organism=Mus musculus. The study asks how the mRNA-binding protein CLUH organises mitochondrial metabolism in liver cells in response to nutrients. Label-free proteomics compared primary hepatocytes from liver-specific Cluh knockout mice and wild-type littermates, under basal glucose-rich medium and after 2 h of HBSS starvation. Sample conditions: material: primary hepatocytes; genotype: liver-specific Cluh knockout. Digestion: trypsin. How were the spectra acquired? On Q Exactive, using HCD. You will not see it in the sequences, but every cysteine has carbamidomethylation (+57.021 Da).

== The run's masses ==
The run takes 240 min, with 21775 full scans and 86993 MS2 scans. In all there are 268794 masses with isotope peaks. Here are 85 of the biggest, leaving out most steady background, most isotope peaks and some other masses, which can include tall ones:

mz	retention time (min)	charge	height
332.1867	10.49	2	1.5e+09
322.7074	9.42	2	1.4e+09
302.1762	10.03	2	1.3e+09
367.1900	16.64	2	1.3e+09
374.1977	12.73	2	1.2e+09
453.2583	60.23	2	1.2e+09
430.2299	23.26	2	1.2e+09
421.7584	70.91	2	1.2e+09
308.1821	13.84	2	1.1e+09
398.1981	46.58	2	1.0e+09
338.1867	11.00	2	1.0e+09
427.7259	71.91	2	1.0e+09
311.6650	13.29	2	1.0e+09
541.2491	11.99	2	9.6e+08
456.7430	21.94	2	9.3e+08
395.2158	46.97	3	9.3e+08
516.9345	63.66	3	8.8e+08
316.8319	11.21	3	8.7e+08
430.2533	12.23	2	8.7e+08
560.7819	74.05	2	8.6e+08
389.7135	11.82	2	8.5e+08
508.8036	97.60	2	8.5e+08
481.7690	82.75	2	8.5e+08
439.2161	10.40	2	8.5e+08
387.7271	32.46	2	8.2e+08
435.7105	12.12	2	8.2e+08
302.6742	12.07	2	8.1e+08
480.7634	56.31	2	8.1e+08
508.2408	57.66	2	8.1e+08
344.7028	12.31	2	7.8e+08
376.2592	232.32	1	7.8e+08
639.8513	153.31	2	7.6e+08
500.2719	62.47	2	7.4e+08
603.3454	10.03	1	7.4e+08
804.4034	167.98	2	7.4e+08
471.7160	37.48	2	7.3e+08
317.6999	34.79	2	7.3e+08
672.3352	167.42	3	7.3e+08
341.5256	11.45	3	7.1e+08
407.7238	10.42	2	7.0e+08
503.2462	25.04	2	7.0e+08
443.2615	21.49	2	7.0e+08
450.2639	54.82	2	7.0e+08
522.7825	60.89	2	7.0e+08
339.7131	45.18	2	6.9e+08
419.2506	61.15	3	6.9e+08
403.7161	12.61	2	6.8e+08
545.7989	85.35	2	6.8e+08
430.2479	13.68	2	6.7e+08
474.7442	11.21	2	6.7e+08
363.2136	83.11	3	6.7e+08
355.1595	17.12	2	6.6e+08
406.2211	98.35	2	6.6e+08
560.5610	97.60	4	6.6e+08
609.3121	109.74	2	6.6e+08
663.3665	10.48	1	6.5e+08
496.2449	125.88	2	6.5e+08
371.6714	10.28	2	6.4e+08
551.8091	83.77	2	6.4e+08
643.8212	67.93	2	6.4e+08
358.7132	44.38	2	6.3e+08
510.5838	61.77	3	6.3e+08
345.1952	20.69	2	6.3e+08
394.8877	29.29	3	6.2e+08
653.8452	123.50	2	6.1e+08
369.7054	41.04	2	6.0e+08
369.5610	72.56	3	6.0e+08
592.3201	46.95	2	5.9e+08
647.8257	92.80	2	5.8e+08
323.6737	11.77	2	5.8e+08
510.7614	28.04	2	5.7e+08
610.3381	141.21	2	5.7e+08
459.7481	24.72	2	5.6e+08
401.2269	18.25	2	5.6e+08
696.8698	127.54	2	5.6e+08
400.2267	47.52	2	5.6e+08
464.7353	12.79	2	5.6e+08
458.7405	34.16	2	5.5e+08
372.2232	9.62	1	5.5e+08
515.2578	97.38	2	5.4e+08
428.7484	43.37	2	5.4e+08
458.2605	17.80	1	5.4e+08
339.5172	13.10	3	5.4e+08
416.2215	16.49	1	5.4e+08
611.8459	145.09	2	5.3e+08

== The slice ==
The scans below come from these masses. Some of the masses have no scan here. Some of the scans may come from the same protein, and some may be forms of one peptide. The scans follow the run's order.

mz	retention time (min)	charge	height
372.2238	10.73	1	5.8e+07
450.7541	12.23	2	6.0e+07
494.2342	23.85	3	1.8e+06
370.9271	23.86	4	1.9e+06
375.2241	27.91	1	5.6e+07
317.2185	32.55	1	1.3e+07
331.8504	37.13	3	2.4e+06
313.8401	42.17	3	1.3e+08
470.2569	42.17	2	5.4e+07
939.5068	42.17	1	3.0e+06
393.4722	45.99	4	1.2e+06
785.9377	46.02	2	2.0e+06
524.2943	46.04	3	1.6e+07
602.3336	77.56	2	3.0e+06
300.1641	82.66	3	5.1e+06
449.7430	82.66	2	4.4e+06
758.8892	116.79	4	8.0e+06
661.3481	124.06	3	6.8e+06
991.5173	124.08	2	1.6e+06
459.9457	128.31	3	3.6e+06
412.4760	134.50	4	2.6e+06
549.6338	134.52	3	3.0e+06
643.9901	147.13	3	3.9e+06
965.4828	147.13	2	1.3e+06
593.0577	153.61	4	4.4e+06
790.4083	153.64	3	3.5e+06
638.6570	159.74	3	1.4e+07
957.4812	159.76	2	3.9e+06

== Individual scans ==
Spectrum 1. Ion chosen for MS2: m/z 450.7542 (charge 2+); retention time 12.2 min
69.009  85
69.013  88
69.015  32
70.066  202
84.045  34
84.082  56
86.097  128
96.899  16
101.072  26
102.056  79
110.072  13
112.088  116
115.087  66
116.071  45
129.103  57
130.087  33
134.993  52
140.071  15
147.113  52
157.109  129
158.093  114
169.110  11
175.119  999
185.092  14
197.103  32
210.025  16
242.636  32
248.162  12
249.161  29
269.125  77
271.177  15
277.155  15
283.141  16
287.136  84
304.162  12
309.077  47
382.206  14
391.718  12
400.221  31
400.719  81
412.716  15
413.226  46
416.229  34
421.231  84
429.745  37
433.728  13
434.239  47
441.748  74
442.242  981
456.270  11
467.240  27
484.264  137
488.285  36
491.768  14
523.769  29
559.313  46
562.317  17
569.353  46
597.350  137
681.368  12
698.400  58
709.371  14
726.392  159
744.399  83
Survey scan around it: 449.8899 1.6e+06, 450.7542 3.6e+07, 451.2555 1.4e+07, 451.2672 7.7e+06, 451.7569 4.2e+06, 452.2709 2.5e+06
Putative peptide: RGQAALER - 99%
Fragment annotation:
  175.119 y1
  442.242 p-NH3++
  726.392 b7
  597.350 b6
  484.264 b5
  157.109 y1-H2O
  86.097 imm. L/I
  112.088 imm. R-NH3
  158.093 y1-NH3
  287.136 y2-NH3
  744.399 y7
  102.056 imm. E
  441.748 p-H2O++
  698.400 a7
  413.226 b4
  569.353 a6
  488.285 y4
  84.045 imm. E-H2O
  197.103 b2-NH3
  242.636 b5++
  400.221 y3-NH3
  467.240 b5-NH3
  101.072 imm. Q
  709.371 b7-NH3
  304.162 y2
  456.270 a5

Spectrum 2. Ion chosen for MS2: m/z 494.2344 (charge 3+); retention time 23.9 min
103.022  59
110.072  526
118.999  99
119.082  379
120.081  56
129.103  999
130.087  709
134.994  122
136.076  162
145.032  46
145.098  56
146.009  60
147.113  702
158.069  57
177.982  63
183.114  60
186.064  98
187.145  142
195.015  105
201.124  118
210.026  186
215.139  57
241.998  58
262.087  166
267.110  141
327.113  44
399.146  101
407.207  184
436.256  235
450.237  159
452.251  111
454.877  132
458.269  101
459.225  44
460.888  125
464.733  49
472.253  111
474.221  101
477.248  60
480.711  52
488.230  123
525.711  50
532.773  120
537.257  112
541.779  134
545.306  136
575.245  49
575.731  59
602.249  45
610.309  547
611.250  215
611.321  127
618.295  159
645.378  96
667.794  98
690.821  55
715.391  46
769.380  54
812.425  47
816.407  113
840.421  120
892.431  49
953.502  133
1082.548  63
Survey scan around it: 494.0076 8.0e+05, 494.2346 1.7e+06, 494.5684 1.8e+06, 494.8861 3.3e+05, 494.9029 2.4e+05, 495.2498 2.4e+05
Putative peptide: TCHESYDRTALK - 99%
Fragment annotation:
  129.103 y1-H2O
  130.087 y1-NH3
  147.113 y1
  610.309 y10++
  110.072 imm. H
  611.250 b10++
  407.207 y10+++
  262.087 b2
  136.076 imm. Y
  267.110 internal-HE
  541.779 y9++
  953.502 y8
  488.230 p-H2O+++
  532.773 y9-H2O++
  399.146 b3
  667.794 b11++
  1082.548 y9
  575.731 b9++
  602.249 b10-H2O++

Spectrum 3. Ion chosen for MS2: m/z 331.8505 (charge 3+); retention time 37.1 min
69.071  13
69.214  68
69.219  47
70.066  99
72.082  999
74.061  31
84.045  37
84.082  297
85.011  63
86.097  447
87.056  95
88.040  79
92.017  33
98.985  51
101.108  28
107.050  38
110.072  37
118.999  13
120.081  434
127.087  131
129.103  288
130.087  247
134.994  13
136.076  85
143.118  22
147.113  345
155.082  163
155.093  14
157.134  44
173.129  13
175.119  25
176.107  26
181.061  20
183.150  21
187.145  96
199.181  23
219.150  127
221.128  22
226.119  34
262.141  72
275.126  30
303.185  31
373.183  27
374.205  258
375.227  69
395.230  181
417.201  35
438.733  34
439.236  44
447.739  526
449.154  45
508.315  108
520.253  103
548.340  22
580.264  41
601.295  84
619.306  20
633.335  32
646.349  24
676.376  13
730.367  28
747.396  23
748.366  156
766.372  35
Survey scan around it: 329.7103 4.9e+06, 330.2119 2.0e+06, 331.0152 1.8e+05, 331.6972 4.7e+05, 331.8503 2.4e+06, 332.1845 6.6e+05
Putative peptide: VFTRDLDK - 99%
Fragment annotation:
  72.082 imm. V
  447.739 y7++
  86.097 imm. L/I
  120.081 imm. F
  147.113 y1
  84.082 imm. K-NH3
  129.103 y1-H2O
  374.205 y6++
  130.087 y1-NH3
  219.150 a2
  520.253 internal-FTRD
  88.040 imm. D
  262.141 y2
  375.227 y3
  438.733 y7-H2O++
  74.061 y1++
  101.108 imm. K
  730.367 y6-NH3
  373.183 internal-TRD
  646.349 y5
  747.396 y6

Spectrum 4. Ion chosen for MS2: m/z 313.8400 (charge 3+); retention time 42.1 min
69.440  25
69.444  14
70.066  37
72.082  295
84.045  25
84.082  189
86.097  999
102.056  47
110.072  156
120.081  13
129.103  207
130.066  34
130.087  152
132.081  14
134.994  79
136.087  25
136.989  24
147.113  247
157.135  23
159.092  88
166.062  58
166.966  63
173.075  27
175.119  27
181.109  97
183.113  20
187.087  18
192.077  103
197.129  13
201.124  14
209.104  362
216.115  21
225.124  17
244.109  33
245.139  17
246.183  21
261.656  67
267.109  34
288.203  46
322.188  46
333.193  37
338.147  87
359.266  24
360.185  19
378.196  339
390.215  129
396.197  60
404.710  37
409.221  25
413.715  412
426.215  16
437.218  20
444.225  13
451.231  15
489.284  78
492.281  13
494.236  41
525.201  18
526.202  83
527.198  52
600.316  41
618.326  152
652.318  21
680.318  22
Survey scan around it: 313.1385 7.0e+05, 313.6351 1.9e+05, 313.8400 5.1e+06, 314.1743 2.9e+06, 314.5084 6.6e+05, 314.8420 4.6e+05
Putative peptide: LAHEVGWK - 99%
Fragment annotation:
  86.097 imm. L/I
  413.715 y7++
  209.104 internal-AH
  378.196 y6++
  72.082 imm. V
  147.113 y1
  129.103 y1-H2O
  84.082 imm. K-NH3
  110.072 imm. H
  130.087 y1-NH3
  618.326 y5
  390.215 y3
  181.109 internal-AH-CO
  159.092 imm. W
  338.147 internal-AHE
  489.284 y4
  102.056 imm. E
  322.188 b3
  600.316 y5-H2O
  333.193 y2
  404.710 y7-H2O++
  267.109 internal-HE
  244.109 internal-GW
  84.045 imm. E-H2O
  157.135 a2
  216.115 internal-GW-CO
  437.218 internal-AHEV
  451.231 b4

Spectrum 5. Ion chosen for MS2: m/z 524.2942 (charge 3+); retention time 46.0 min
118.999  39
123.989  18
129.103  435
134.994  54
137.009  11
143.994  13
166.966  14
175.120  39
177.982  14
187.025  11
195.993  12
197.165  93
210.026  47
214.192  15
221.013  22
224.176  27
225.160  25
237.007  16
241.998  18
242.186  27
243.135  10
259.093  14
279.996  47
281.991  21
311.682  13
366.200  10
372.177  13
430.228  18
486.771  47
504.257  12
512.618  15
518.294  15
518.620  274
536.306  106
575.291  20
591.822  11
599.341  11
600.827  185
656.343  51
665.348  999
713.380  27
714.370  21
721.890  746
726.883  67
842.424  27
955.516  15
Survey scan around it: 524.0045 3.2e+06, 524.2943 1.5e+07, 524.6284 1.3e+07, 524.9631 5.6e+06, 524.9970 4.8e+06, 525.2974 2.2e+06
Putative peptide: KIEEVIQRANNTR - 99%
Fragment annotation:
  665.348 y11++
  721.890 y12++
  518.620 p-NH3+++
  600.827 y10++
  536.306 y9++
  656.343 y11-H2O++
  486.771 y8++
  175.120 y1
  224.176 b2-H2O
  842.424 y7-NH3
  713.380 y6-H2O
  242.186 b2
  225.160 b2-NH3
  714.370 y6-NH3
  575.291 y5
  430.228 y7++
  955.516 y8-NH3
  214.192 a2
  518.294 p-H2O+++
  259.093 internal-EE
  372.177 internal-IEE
  504.257 y4
  599.341 b5
  591.822 y10-H2O++
  243.135 internal-IE
  366.200 y6++

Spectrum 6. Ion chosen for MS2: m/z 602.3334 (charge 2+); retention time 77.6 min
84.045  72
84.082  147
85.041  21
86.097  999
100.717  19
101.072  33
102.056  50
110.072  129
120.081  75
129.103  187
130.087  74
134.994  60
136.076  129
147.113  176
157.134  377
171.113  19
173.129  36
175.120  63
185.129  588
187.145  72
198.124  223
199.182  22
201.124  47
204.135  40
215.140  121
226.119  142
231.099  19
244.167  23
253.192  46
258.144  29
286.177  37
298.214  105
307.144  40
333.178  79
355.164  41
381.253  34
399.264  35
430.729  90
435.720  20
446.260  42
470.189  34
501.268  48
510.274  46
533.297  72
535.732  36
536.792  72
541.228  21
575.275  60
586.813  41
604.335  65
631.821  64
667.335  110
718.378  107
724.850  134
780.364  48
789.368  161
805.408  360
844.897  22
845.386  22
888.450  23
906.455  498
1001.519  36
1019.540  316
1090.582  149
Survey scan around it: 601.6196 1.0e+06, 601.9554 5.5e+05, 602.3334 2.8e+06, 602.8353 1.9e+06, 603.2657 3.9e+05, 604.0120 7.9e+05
Putative peptide: IALTSNASLGEK - 99%
Fragment annotation:
  86.097 imm. L/I
  185.129 b2
  906.455 y9
  157.134 a2
  805.408 y8
  1019.540 y10
  129.103 y1-H2O
  147.113 y1
  1090.582 y11
  84.082 imm. K-NH3
  215.140 internal-LT
  718.378 y7
  298.214 b3
  333.178 y3
  130.087 y1-NH3
  533.297 y5
  84.045 imm. E-H2O
  187.145 internal-LT-CO
  536.792 y11-H2O++
  604.335 y6
  102.056 imm. E
  501.268 y10-H2O++
  201.124 internal-SL
  510.274 y10++
  446.260 y4
  286.177 internal-ALT
  173.129 internal-SL-CO
  399.264 b4
  381.253 b4-H2O
  258.144 y2-H2O
  888.450 y9-H2O
  171.113 internal-LG

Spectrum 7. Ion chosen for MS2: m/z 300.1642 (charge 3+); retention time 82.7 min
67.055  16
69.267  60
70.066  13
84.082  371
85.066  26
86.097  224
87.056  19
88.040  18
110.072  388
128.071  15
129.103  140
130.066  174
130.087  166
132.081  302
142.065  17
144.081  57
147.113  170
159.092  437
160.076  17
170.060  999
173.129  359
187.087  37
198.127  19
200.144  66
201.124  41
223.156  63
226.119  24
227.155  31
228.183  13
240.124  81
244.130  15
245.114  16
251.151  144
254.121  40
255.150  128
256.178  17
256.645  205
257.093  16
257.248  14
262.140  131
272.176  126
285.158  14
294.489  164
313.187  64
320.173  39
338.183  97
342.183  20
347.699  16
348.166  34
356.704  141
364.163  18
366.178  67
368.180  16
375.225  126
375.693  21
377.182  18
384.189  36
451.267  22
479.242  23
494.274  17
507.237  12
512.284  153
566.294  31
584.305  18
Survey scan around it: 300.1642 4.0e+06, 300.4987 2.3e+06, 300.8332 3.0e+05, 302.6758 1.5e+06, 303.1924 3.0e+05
Putative peptide: WSLHLDK - 99%
Fragment annotation:
  159.092 imm. W
  110.072 imm. H
  84.082 imm. K-NH3
  86.097 imm. L/I
  256.645 y4++
  147.113 y1
  130.087 y1-NH3
  294.489 p-NH3+++
  512.284 y4
  356.704 y6++
  129.103 y1-H2O
  262.140 y2
  375.225 y3
  338.183 internal-SLH
  366.178 internal-HLD
  313.187 y5++
  320.173 internal-SLH-H2O
  451.267 internal-SLHL
  88.040 imm. D
  494.274 y4-H2O
  347.699 y6-H2O++
  245.114 y2-NH3
  244.130 y2-H2O

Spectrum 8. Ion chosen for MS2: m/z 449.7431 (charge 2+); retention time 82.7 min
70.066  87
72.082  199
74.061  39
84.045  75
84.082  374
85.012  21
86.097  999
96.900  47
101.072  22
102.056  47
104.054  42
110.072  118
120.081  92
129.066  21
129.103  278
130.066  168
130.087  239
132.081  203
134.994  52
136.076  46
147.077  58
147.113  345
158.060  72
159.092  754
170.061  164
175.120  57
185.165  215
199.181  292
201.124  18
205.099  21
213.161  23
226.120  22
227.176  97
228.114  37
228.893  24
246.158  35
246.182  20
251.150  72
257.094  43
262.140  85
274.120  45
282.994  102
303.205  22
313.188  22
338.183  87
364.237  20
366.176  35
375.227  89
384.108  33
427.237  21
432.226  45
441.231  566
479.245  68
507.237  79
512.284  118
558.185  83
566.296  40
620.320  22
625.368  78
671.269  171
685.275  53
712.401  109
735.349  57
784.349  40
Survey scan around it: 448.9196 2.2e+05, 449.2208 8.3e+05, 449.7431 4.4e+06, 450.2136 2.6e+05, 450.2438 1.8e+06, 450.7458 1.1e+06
The same neutral mass as scan 7, in a different charge state and at about the same time. Shared peaks include scan 7's y1, y2, y3, y4 and y5++.
Putative peptide: WSLHLDK - 99%
Fragment annotation:
  86.097 imm. L/I
  159.092 imm. W
  441.231 p-NH3++
  84.082 imm. K-NH3
  147.113 y1
  129.103 y1-H2O
  130.087 y1-NH3
  110.072 imm. H
  512.284 y4
  712.401 y6
  375.227 y3
  338.183 internal-SLH
  262.140 y2
  625.368 y5
  251.150 internal-LH
  274.120 b2
  366.176 internal-HLD
  313.188 y5++
  364.237 internal-LHL
  201.124 internal-SL

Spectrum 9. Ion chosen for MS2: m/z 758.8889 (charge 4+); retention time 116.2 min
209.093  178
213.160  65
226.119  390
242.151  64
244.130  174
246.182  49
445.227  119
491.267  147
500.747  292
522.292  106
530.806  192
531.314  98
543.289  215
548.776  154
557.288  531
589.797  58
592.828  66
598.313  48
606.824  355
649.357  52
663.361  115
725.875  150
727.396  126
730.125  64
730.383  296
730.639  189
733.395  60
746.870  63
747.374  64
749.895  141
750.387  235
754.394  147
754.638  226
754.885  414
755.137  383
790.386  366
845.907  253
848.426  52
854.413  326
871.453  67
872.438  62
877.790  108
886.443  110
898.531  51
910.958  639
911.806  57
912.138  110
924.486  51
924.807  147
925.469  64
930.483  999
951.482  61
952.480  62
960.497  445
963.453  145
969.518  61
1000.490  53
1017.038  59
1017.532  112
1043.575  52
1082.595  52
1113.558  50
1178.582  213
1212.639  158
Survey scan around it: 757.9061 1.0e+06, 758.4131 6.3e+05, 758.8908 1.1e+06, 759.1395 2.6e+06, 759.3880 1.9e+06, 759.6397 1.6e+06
Putative peptide: not identified

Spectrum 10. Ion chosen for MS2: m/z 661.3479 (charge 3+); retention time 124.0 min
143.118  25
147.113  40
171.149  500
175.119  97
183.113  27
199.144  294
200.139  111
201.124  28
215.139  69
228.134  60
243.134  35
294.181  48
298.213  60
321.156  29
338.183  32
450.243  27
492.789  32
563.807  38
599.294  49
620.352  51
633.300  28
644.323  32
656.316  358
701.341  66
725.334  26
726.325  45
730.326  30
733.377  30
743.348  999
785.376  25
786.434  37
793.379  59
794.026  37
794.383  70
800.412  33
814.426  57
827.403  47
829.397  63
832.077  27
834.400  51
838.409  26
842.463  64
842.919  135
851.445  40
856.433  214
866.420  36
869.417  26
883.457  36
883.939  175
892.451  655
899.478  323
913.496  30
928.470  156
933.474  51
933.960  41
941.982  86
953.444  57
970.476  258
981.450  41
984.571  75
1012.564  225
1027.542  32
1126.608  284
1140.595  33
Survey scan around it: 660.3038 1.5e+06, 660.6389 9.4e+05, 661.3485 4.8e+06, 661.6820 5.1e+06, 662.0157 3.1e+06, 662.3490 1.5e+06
Putative peptide: VVVVRCEGINISGNFYR - 99%
Fragment annotation:
  743.348 y6
  892.451 y15++
  171.149 a2
  656.316 y5
  899.478 b8
  199.144 b2
  1126.608 b10
  970.476 y8
  1012.564 b9
  856.433 y7
  883.939 y15-NH3++
  842.919 y14++
  200.139 internal-IN-CO
  175.119 y1
  941.982 y16++
  984.571 a9
  842.463 b7
  228.134 internal-IN
  298.213 b3
  793.379 y13++
  953.444 y8-NH3
  834.400 y14-NH3++
  620.352 b11++
  933.474 y16-NH3++
  599.294 y4
  726.325 y6-NH3
  563.807 b10++
  338.183 y2
  321.156 y2-NH3
  201.124 internal-IS
  183.113 internal-IS-H2O
  450.243 b8++
  725.334 y6-H2O

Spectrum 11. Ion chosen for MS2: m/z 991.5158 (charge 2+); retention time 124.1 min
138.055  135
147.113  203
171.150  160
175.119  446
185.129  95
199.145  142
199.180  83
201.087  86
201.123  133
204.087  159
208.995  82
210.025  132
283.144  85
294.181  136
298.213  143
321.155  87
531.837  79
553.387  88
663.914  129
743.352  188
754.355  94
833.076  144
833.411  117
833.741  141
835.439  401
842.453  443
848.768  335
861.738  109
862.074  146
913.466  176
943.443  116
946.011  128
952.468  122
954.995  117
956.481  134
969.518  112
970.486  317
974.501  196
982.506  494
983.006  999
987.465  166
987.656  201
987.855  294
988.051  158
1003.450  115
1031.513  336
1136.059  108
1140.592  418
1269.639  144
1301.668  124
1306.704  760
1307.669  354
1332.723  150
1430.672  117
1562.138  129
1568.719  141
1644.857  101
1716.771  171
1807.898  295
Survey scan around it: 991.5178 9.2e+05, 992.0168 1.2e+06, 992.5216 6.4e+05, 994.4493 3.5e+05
Same neutral mass as scan 10, in a different charge state and at about the same time. Recurring here: that scan's b2, b3, b7, y1, y6 and y8.
Putative peptide: VVVVRCEGINISGNFYR - 99%
Fragment annotation:
  983.006 p-NH3++
  982.506 p-H2O++
  175.119 y1
  842.453 b7
  1140.592 y10
  970.486 y8
  1807.898 b16
  743.352 y6
  171.150 a2
  1269.639 y11
  298.213 b3
  199.145 b2
  1568.719 y13-NH3
  952.468 y8-H2O
  1644.857 b15
  553.387 b5
  321.155 y2-NH3

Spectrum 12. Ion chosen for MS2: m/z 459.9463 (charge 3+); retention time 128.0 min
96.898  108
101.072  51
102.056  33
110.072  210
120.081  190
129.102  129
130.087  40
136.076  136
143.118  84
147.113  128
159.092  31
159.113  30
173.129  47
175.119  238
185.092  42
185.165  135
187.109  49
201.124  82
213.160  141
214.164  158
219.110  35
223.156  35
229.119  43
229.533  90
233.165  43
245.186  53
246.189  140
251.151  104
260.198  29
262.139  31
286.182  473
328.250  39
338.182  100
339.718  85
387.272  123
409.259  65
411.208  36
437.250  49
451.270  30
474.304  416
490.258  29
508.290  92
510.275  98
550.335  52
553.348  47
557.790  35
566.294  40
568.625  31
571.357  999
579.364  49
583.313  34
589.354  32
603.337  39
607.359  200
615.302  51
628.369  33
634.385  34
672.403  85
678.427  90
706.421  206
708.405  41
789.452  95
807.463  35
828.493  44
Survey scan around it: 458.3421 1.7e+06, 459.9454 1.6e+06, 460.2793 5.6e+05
Putative peptide: no confident match

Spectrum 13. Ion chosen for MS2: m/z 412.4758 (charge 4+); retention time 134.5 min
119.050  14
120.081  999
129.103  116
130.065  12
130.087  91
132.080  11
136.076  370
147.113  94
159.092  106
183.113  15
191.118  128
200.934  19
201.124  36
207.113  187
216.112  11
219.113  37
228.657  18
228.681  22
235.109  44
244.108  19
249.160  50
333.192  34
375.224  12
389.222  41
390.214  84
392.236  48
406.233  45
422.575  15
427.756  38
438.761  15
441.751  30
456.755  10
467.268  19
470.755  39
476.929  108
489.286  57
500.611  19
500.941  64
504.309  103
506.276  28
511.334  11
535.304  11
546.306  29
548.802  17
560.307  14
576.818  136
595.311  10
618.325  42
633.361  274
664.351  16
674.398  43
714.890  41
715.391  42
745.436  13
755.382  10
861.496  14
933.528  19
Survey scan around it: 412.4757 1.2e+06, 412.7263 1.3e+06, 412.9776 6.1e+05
Against scan 4, the neutral mass is about 707.38 Da heavier. Recurring here: scan 4's y1, y2, y3, y4 and y5.
Putative peptide: FAYLGRLAHEVGWK - 99%
Fragment annotation:
  120.081 imm. F
  136.076 imm. Y
  633.361 y11++
  207.113 internal-AY-CO
  576.818 y10++
  191.118 a2
  129.103 y1-H2O
  476.929 y12+++
  159.092 imm. W
  147.113 y1
  130.087 y1-NH3
  390.214 y3
  489.286 y4
  235.109 internal-AY
  715.391 y12++ isotope
  618.325 y5
  714.890 y12++
  219.113 b2
  333.192 y2
  506.276 b9-H2O++
  500.611 y13+++
  244.108 internal-GW
  422.575 y11+++
  216.112 internal-GW-CO
  755.382 y6

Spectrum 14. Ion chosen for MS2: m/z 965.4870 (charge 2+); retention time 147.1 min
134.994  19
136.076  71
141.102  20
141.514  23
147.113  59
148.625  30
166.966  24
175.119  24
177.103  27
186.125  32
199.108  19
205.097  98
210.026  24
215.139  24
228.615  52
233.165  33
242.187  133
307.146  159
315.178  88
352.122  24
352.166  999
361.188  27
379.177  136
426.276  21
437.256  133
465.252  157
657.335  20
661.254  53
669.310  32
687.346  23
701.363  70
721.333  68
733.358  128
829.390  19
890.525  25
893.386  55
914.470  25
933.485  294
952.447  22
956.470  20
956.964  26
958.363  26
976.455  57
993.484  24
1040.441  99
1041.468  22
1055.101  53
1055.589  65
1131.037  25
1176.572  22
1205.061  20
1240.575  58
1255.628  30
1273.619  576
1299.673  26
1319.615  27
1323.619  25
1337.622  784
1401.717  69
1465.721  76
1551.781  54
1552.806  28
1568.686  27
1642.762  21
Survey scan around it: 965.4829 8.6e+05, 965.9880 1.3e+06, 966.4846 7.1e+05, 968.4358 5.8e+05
Putative peptide: GFFIKPTVFGDVQDGM(ox)R - 90%
Fragment annotation:
  352.166 b3
  1337.622 y12
  1273.619 y12-CH4SO
  933.485 p-CH4SO++
  465.252 b4
  379.177 y3
  242.187 internal-IK
  437.256 b8-NH3++
  733.358 y13++
  1040.441 y9
  205.097 b2
  315.178 y3-CH4SO
  1465.721 y13
  701.363 y13-CH4SO++
  1401.717 y13-CH4SO
  721.333 y6
  1240.575 y11
  976.455 y9-CH4SO
  893.386 y8
  1551.781 b14
  669.310 y12++
  177.103 a2
  1319.615 y12-H2O
  956.964 p-NH3++
  890.525 b8
  175.119 y1
  1176.572 y11-CH4SO
  426.276 internal-KPTV
  956.470 p-H2O++
  657.335 y6-CH4SO
  199.108 internal-PT

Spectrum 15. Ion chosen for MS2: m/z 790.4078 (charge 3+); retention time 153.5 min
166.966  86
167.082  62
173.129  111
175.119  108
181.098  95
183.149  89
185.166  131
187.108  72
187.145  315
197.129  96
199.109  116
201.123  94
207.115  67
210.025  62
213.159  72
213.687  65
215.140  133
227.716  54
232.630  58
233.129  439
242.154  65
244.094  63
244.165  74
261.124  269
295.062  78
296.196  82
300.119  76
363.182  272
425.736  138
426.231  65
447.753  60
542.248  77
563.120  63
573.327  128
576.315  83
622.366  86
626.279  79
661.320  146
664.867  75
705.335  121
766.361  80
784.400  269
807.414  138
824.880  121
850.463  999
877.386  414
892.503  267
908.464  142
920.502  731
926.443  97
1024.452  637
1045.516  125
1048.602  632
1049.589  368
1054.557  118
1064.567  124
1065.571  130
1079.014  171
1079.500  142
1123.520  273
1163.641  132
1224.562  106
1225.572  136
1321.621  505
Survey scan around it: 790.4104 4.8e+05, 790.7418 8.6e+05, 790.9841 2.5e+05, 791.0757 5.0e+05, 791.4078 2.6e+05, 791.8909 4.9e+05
Putative peptide: LGERGFFIKPTVFGDVQDGMR - 99%
Fragment annotation:
  920.502 b8
  1024.452 y9
  1048.602 b9
  1321.621 y12
  877.386 y8
  1123.520 y10
  363.182 y3
  784.400 p-H2O+++
  892.503 a8
  661.320 y12++
  807.414 b7
  1225.572 y11 isotope
  573.327 b10++
  705.335 y6
  199.109 internal-PT
  173.129 internal-TV-CO
  175.119 y1
  1224.562 y11
  181.098 internal-PT-H2O
  201.123 internal-TV
  664.867 b12-NH3++
  244.094 internal-QD

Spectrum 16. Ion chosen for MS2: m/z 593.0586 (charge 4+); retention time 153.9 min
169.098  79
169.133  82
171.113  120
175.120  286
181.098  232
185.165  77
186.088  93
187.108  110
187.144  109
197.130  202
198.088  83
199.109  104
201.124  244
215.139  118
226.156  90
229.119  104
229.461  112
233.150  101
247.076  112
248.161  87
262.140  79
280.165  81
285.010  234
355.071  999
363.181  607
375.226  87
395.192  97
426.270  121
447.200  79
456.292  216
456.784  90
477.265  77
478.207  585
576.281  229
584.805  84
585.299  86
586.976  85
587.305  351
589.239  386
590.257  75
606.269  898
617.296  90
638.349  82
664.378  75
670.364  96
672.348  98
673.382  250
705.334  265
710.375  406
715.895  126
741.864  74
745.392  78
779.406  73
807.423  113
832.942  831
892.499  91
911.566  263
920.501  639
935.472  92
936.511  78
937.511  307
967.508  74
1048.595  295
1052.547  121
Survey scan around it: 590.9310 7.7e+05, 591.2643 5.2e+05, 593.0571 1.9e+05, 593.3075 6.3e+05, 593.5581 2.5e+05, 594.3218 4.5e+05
The same neutral mass as scan 15, in a different charge state and at about the same time. Recurring here: that scan's b7, b8, b9, y1, y3 and y6.
Putative peptide: LGERGFFIKPTVFGDVQDGMR - 99%
Fragment annotation:
  606.269 y5
  832.942 b15++
  920.501 b8
  363.181 y3
  478.207 y4
  589.239 y5-NH3
  937.511 b17-H2O++
  1048.595 b9
  175.120 y1
  705.334 y6
  673.382 b12++
  201.124 internal-TV
  181.098 internal-PT-H2O
  426.270 internal-KPTV
  171.113 b2
  807.423 b7
  199.109 internal-PT
  892.499 a8
  226.156 internal-KP
  617.296 internal-PTVFGD
  664.378 b12-H2O++

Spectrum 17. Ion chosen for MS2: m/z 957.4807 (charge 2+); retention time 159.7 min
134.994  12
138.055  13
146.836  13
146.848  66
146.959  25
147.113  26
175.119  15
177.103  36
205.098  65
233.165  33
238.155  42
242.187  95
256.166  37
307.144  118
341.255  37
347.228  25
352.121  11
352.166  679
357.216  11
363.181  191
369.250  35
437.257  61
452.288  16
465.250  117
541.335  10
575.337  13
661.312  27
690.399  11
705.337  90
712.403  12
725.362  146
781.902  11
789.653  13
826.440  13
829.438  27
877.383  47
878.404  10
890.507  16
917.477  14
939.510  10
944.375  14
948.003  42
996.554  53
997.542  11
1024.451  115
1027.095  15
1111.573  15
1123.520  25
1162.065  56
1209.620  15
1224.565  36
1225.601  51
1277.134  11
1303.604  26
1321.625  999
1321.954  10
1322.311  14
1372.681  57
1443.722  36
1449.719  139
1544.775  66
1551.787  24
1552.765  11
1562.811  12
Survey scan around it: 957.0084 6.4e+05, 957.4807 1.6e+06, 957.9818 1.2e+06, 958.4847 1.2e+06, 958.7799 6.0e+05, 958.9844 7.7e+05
Against scan 14, this peptide measures about 16.01 Da lighter. Recurring here: that scan's b2, b3, b4, b8, b14 and y1. Shifted by that mass: scan 14's y6 to 705.337, y8 to 877.383, y9 to 1024.451, y11 to 1224.565, y12 to 1321.625.
Putative peptide: GFFIKPTVFGDVQDGMR - 99%
Fragment annotation:
  1321.625 y12
  352.166 b3
  363.181 y3
  725.362 y13++
  1449.719 y13
  465.250 b4
  1024.451 y9
  242.187 internal-IK
  705.337 y6
  1544.775 y14-H2O
  205.098 b2
  437.257 a4
  877.383 y8
  1224.565 y11
  177.103 a2
  661.312 y12++
  1303.604 y12-H2O
  1123.520 y10
  1551.787 b14
  890.507 b8
  175.119 y1
  1209.620 b11
  575.337 b5-H2O
  1562.811 y14
  781.902 y14++
  690.399 b6

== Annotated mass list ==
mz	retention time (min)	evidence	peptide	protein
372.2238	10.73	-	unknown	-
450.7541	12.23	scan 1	RGQAALER	Rpl13a
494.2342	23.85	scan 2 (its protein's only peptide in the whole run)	TCHESYDRTALK	Man1a2 (rests on one peptide)
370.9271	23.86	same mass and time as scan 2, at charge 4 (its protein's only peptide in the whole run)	TCHESYDRTALK	Man1a2 (rests on one peptide)
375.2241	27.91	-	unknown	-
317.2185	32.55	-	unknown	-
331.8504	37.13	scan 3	VFTRDLDK	Aldh1b1
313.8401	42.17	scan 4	LAHEVGWK	Rpl13a
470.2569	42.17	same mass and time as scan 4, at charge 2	LAHEVGWK	Rpl13a
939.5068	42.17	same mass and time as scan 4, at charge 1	LAHEVGWK	Rpl13a
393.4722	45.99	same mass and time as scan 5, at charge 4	KIEEVIQRANNTR	Aldh1b1
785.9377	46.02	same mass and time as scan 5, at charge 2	KIEEVIQRANNTR	Aldh1b1
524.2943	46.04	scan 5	KIEEVIQRANNTR	Aldh1b1
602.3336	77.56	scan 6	IALTSNASLGEK	Rtp4
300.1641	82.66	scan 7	WSLHLDK	Rtp4
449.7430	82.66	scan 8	WSLHLDK	Rtp4
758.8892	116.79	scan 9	unknown	-
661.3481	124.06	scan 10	VVVVRCEGINISGNFYR	Rpl13a
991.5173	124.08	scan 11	VVVVRCEGINISGNFYR	Rpl13a
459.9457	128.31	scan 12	unknown	-
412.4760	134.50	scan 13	FAYLGRLAHEVGWK	Rpl13a
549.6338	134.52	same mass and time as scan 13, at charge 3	FAYLGRLAHEVGWK	Rpl13a
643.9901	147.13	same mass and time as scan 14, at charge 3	GFFIKPTVFGDVQDGM(ox)R	Aldh1b1
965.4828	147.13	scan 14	GFFIKPTVFGDVQDGM(ox)R	Aldh1b1
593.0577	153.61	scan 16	LGERGFFIKPTVFGDVQDGMR	Aldh1b1
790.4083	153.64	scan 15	LGERGFFIKPTVFGDVQDGMR	Aldh1b1
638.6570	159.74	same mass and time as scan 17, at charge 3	GFFIKPTVFGDVQDGMR	Aldh1b1
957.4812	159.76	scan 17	GFFIKPTVFGDVQDGMR	Aldh1b1

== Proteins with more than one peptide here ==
- Scans 1, 4, 10, 11 and 13: 4 peptides of Large ribosomal subunit protein uL13 (Rpl13a, P19253). These scans cover residues 33-49, 94-101 and 135-148 of its 203 residues.
- Scans 3, 5, 14, 15, 16 and 17: 4 peptides of Aldehyde dehydrogenase X, mitochondrial (Aldh1b1, Q9CZS1). These scans cover residues 393-413, 431-443 and 450-457 of its 519 residues.
- Scans 6, 7 and 8: 2 peptides of Receptor-transporting protein 4 (Rtp4, Q9ER80). These scans cover residues 27-33 and 134-145 of its 249 residues.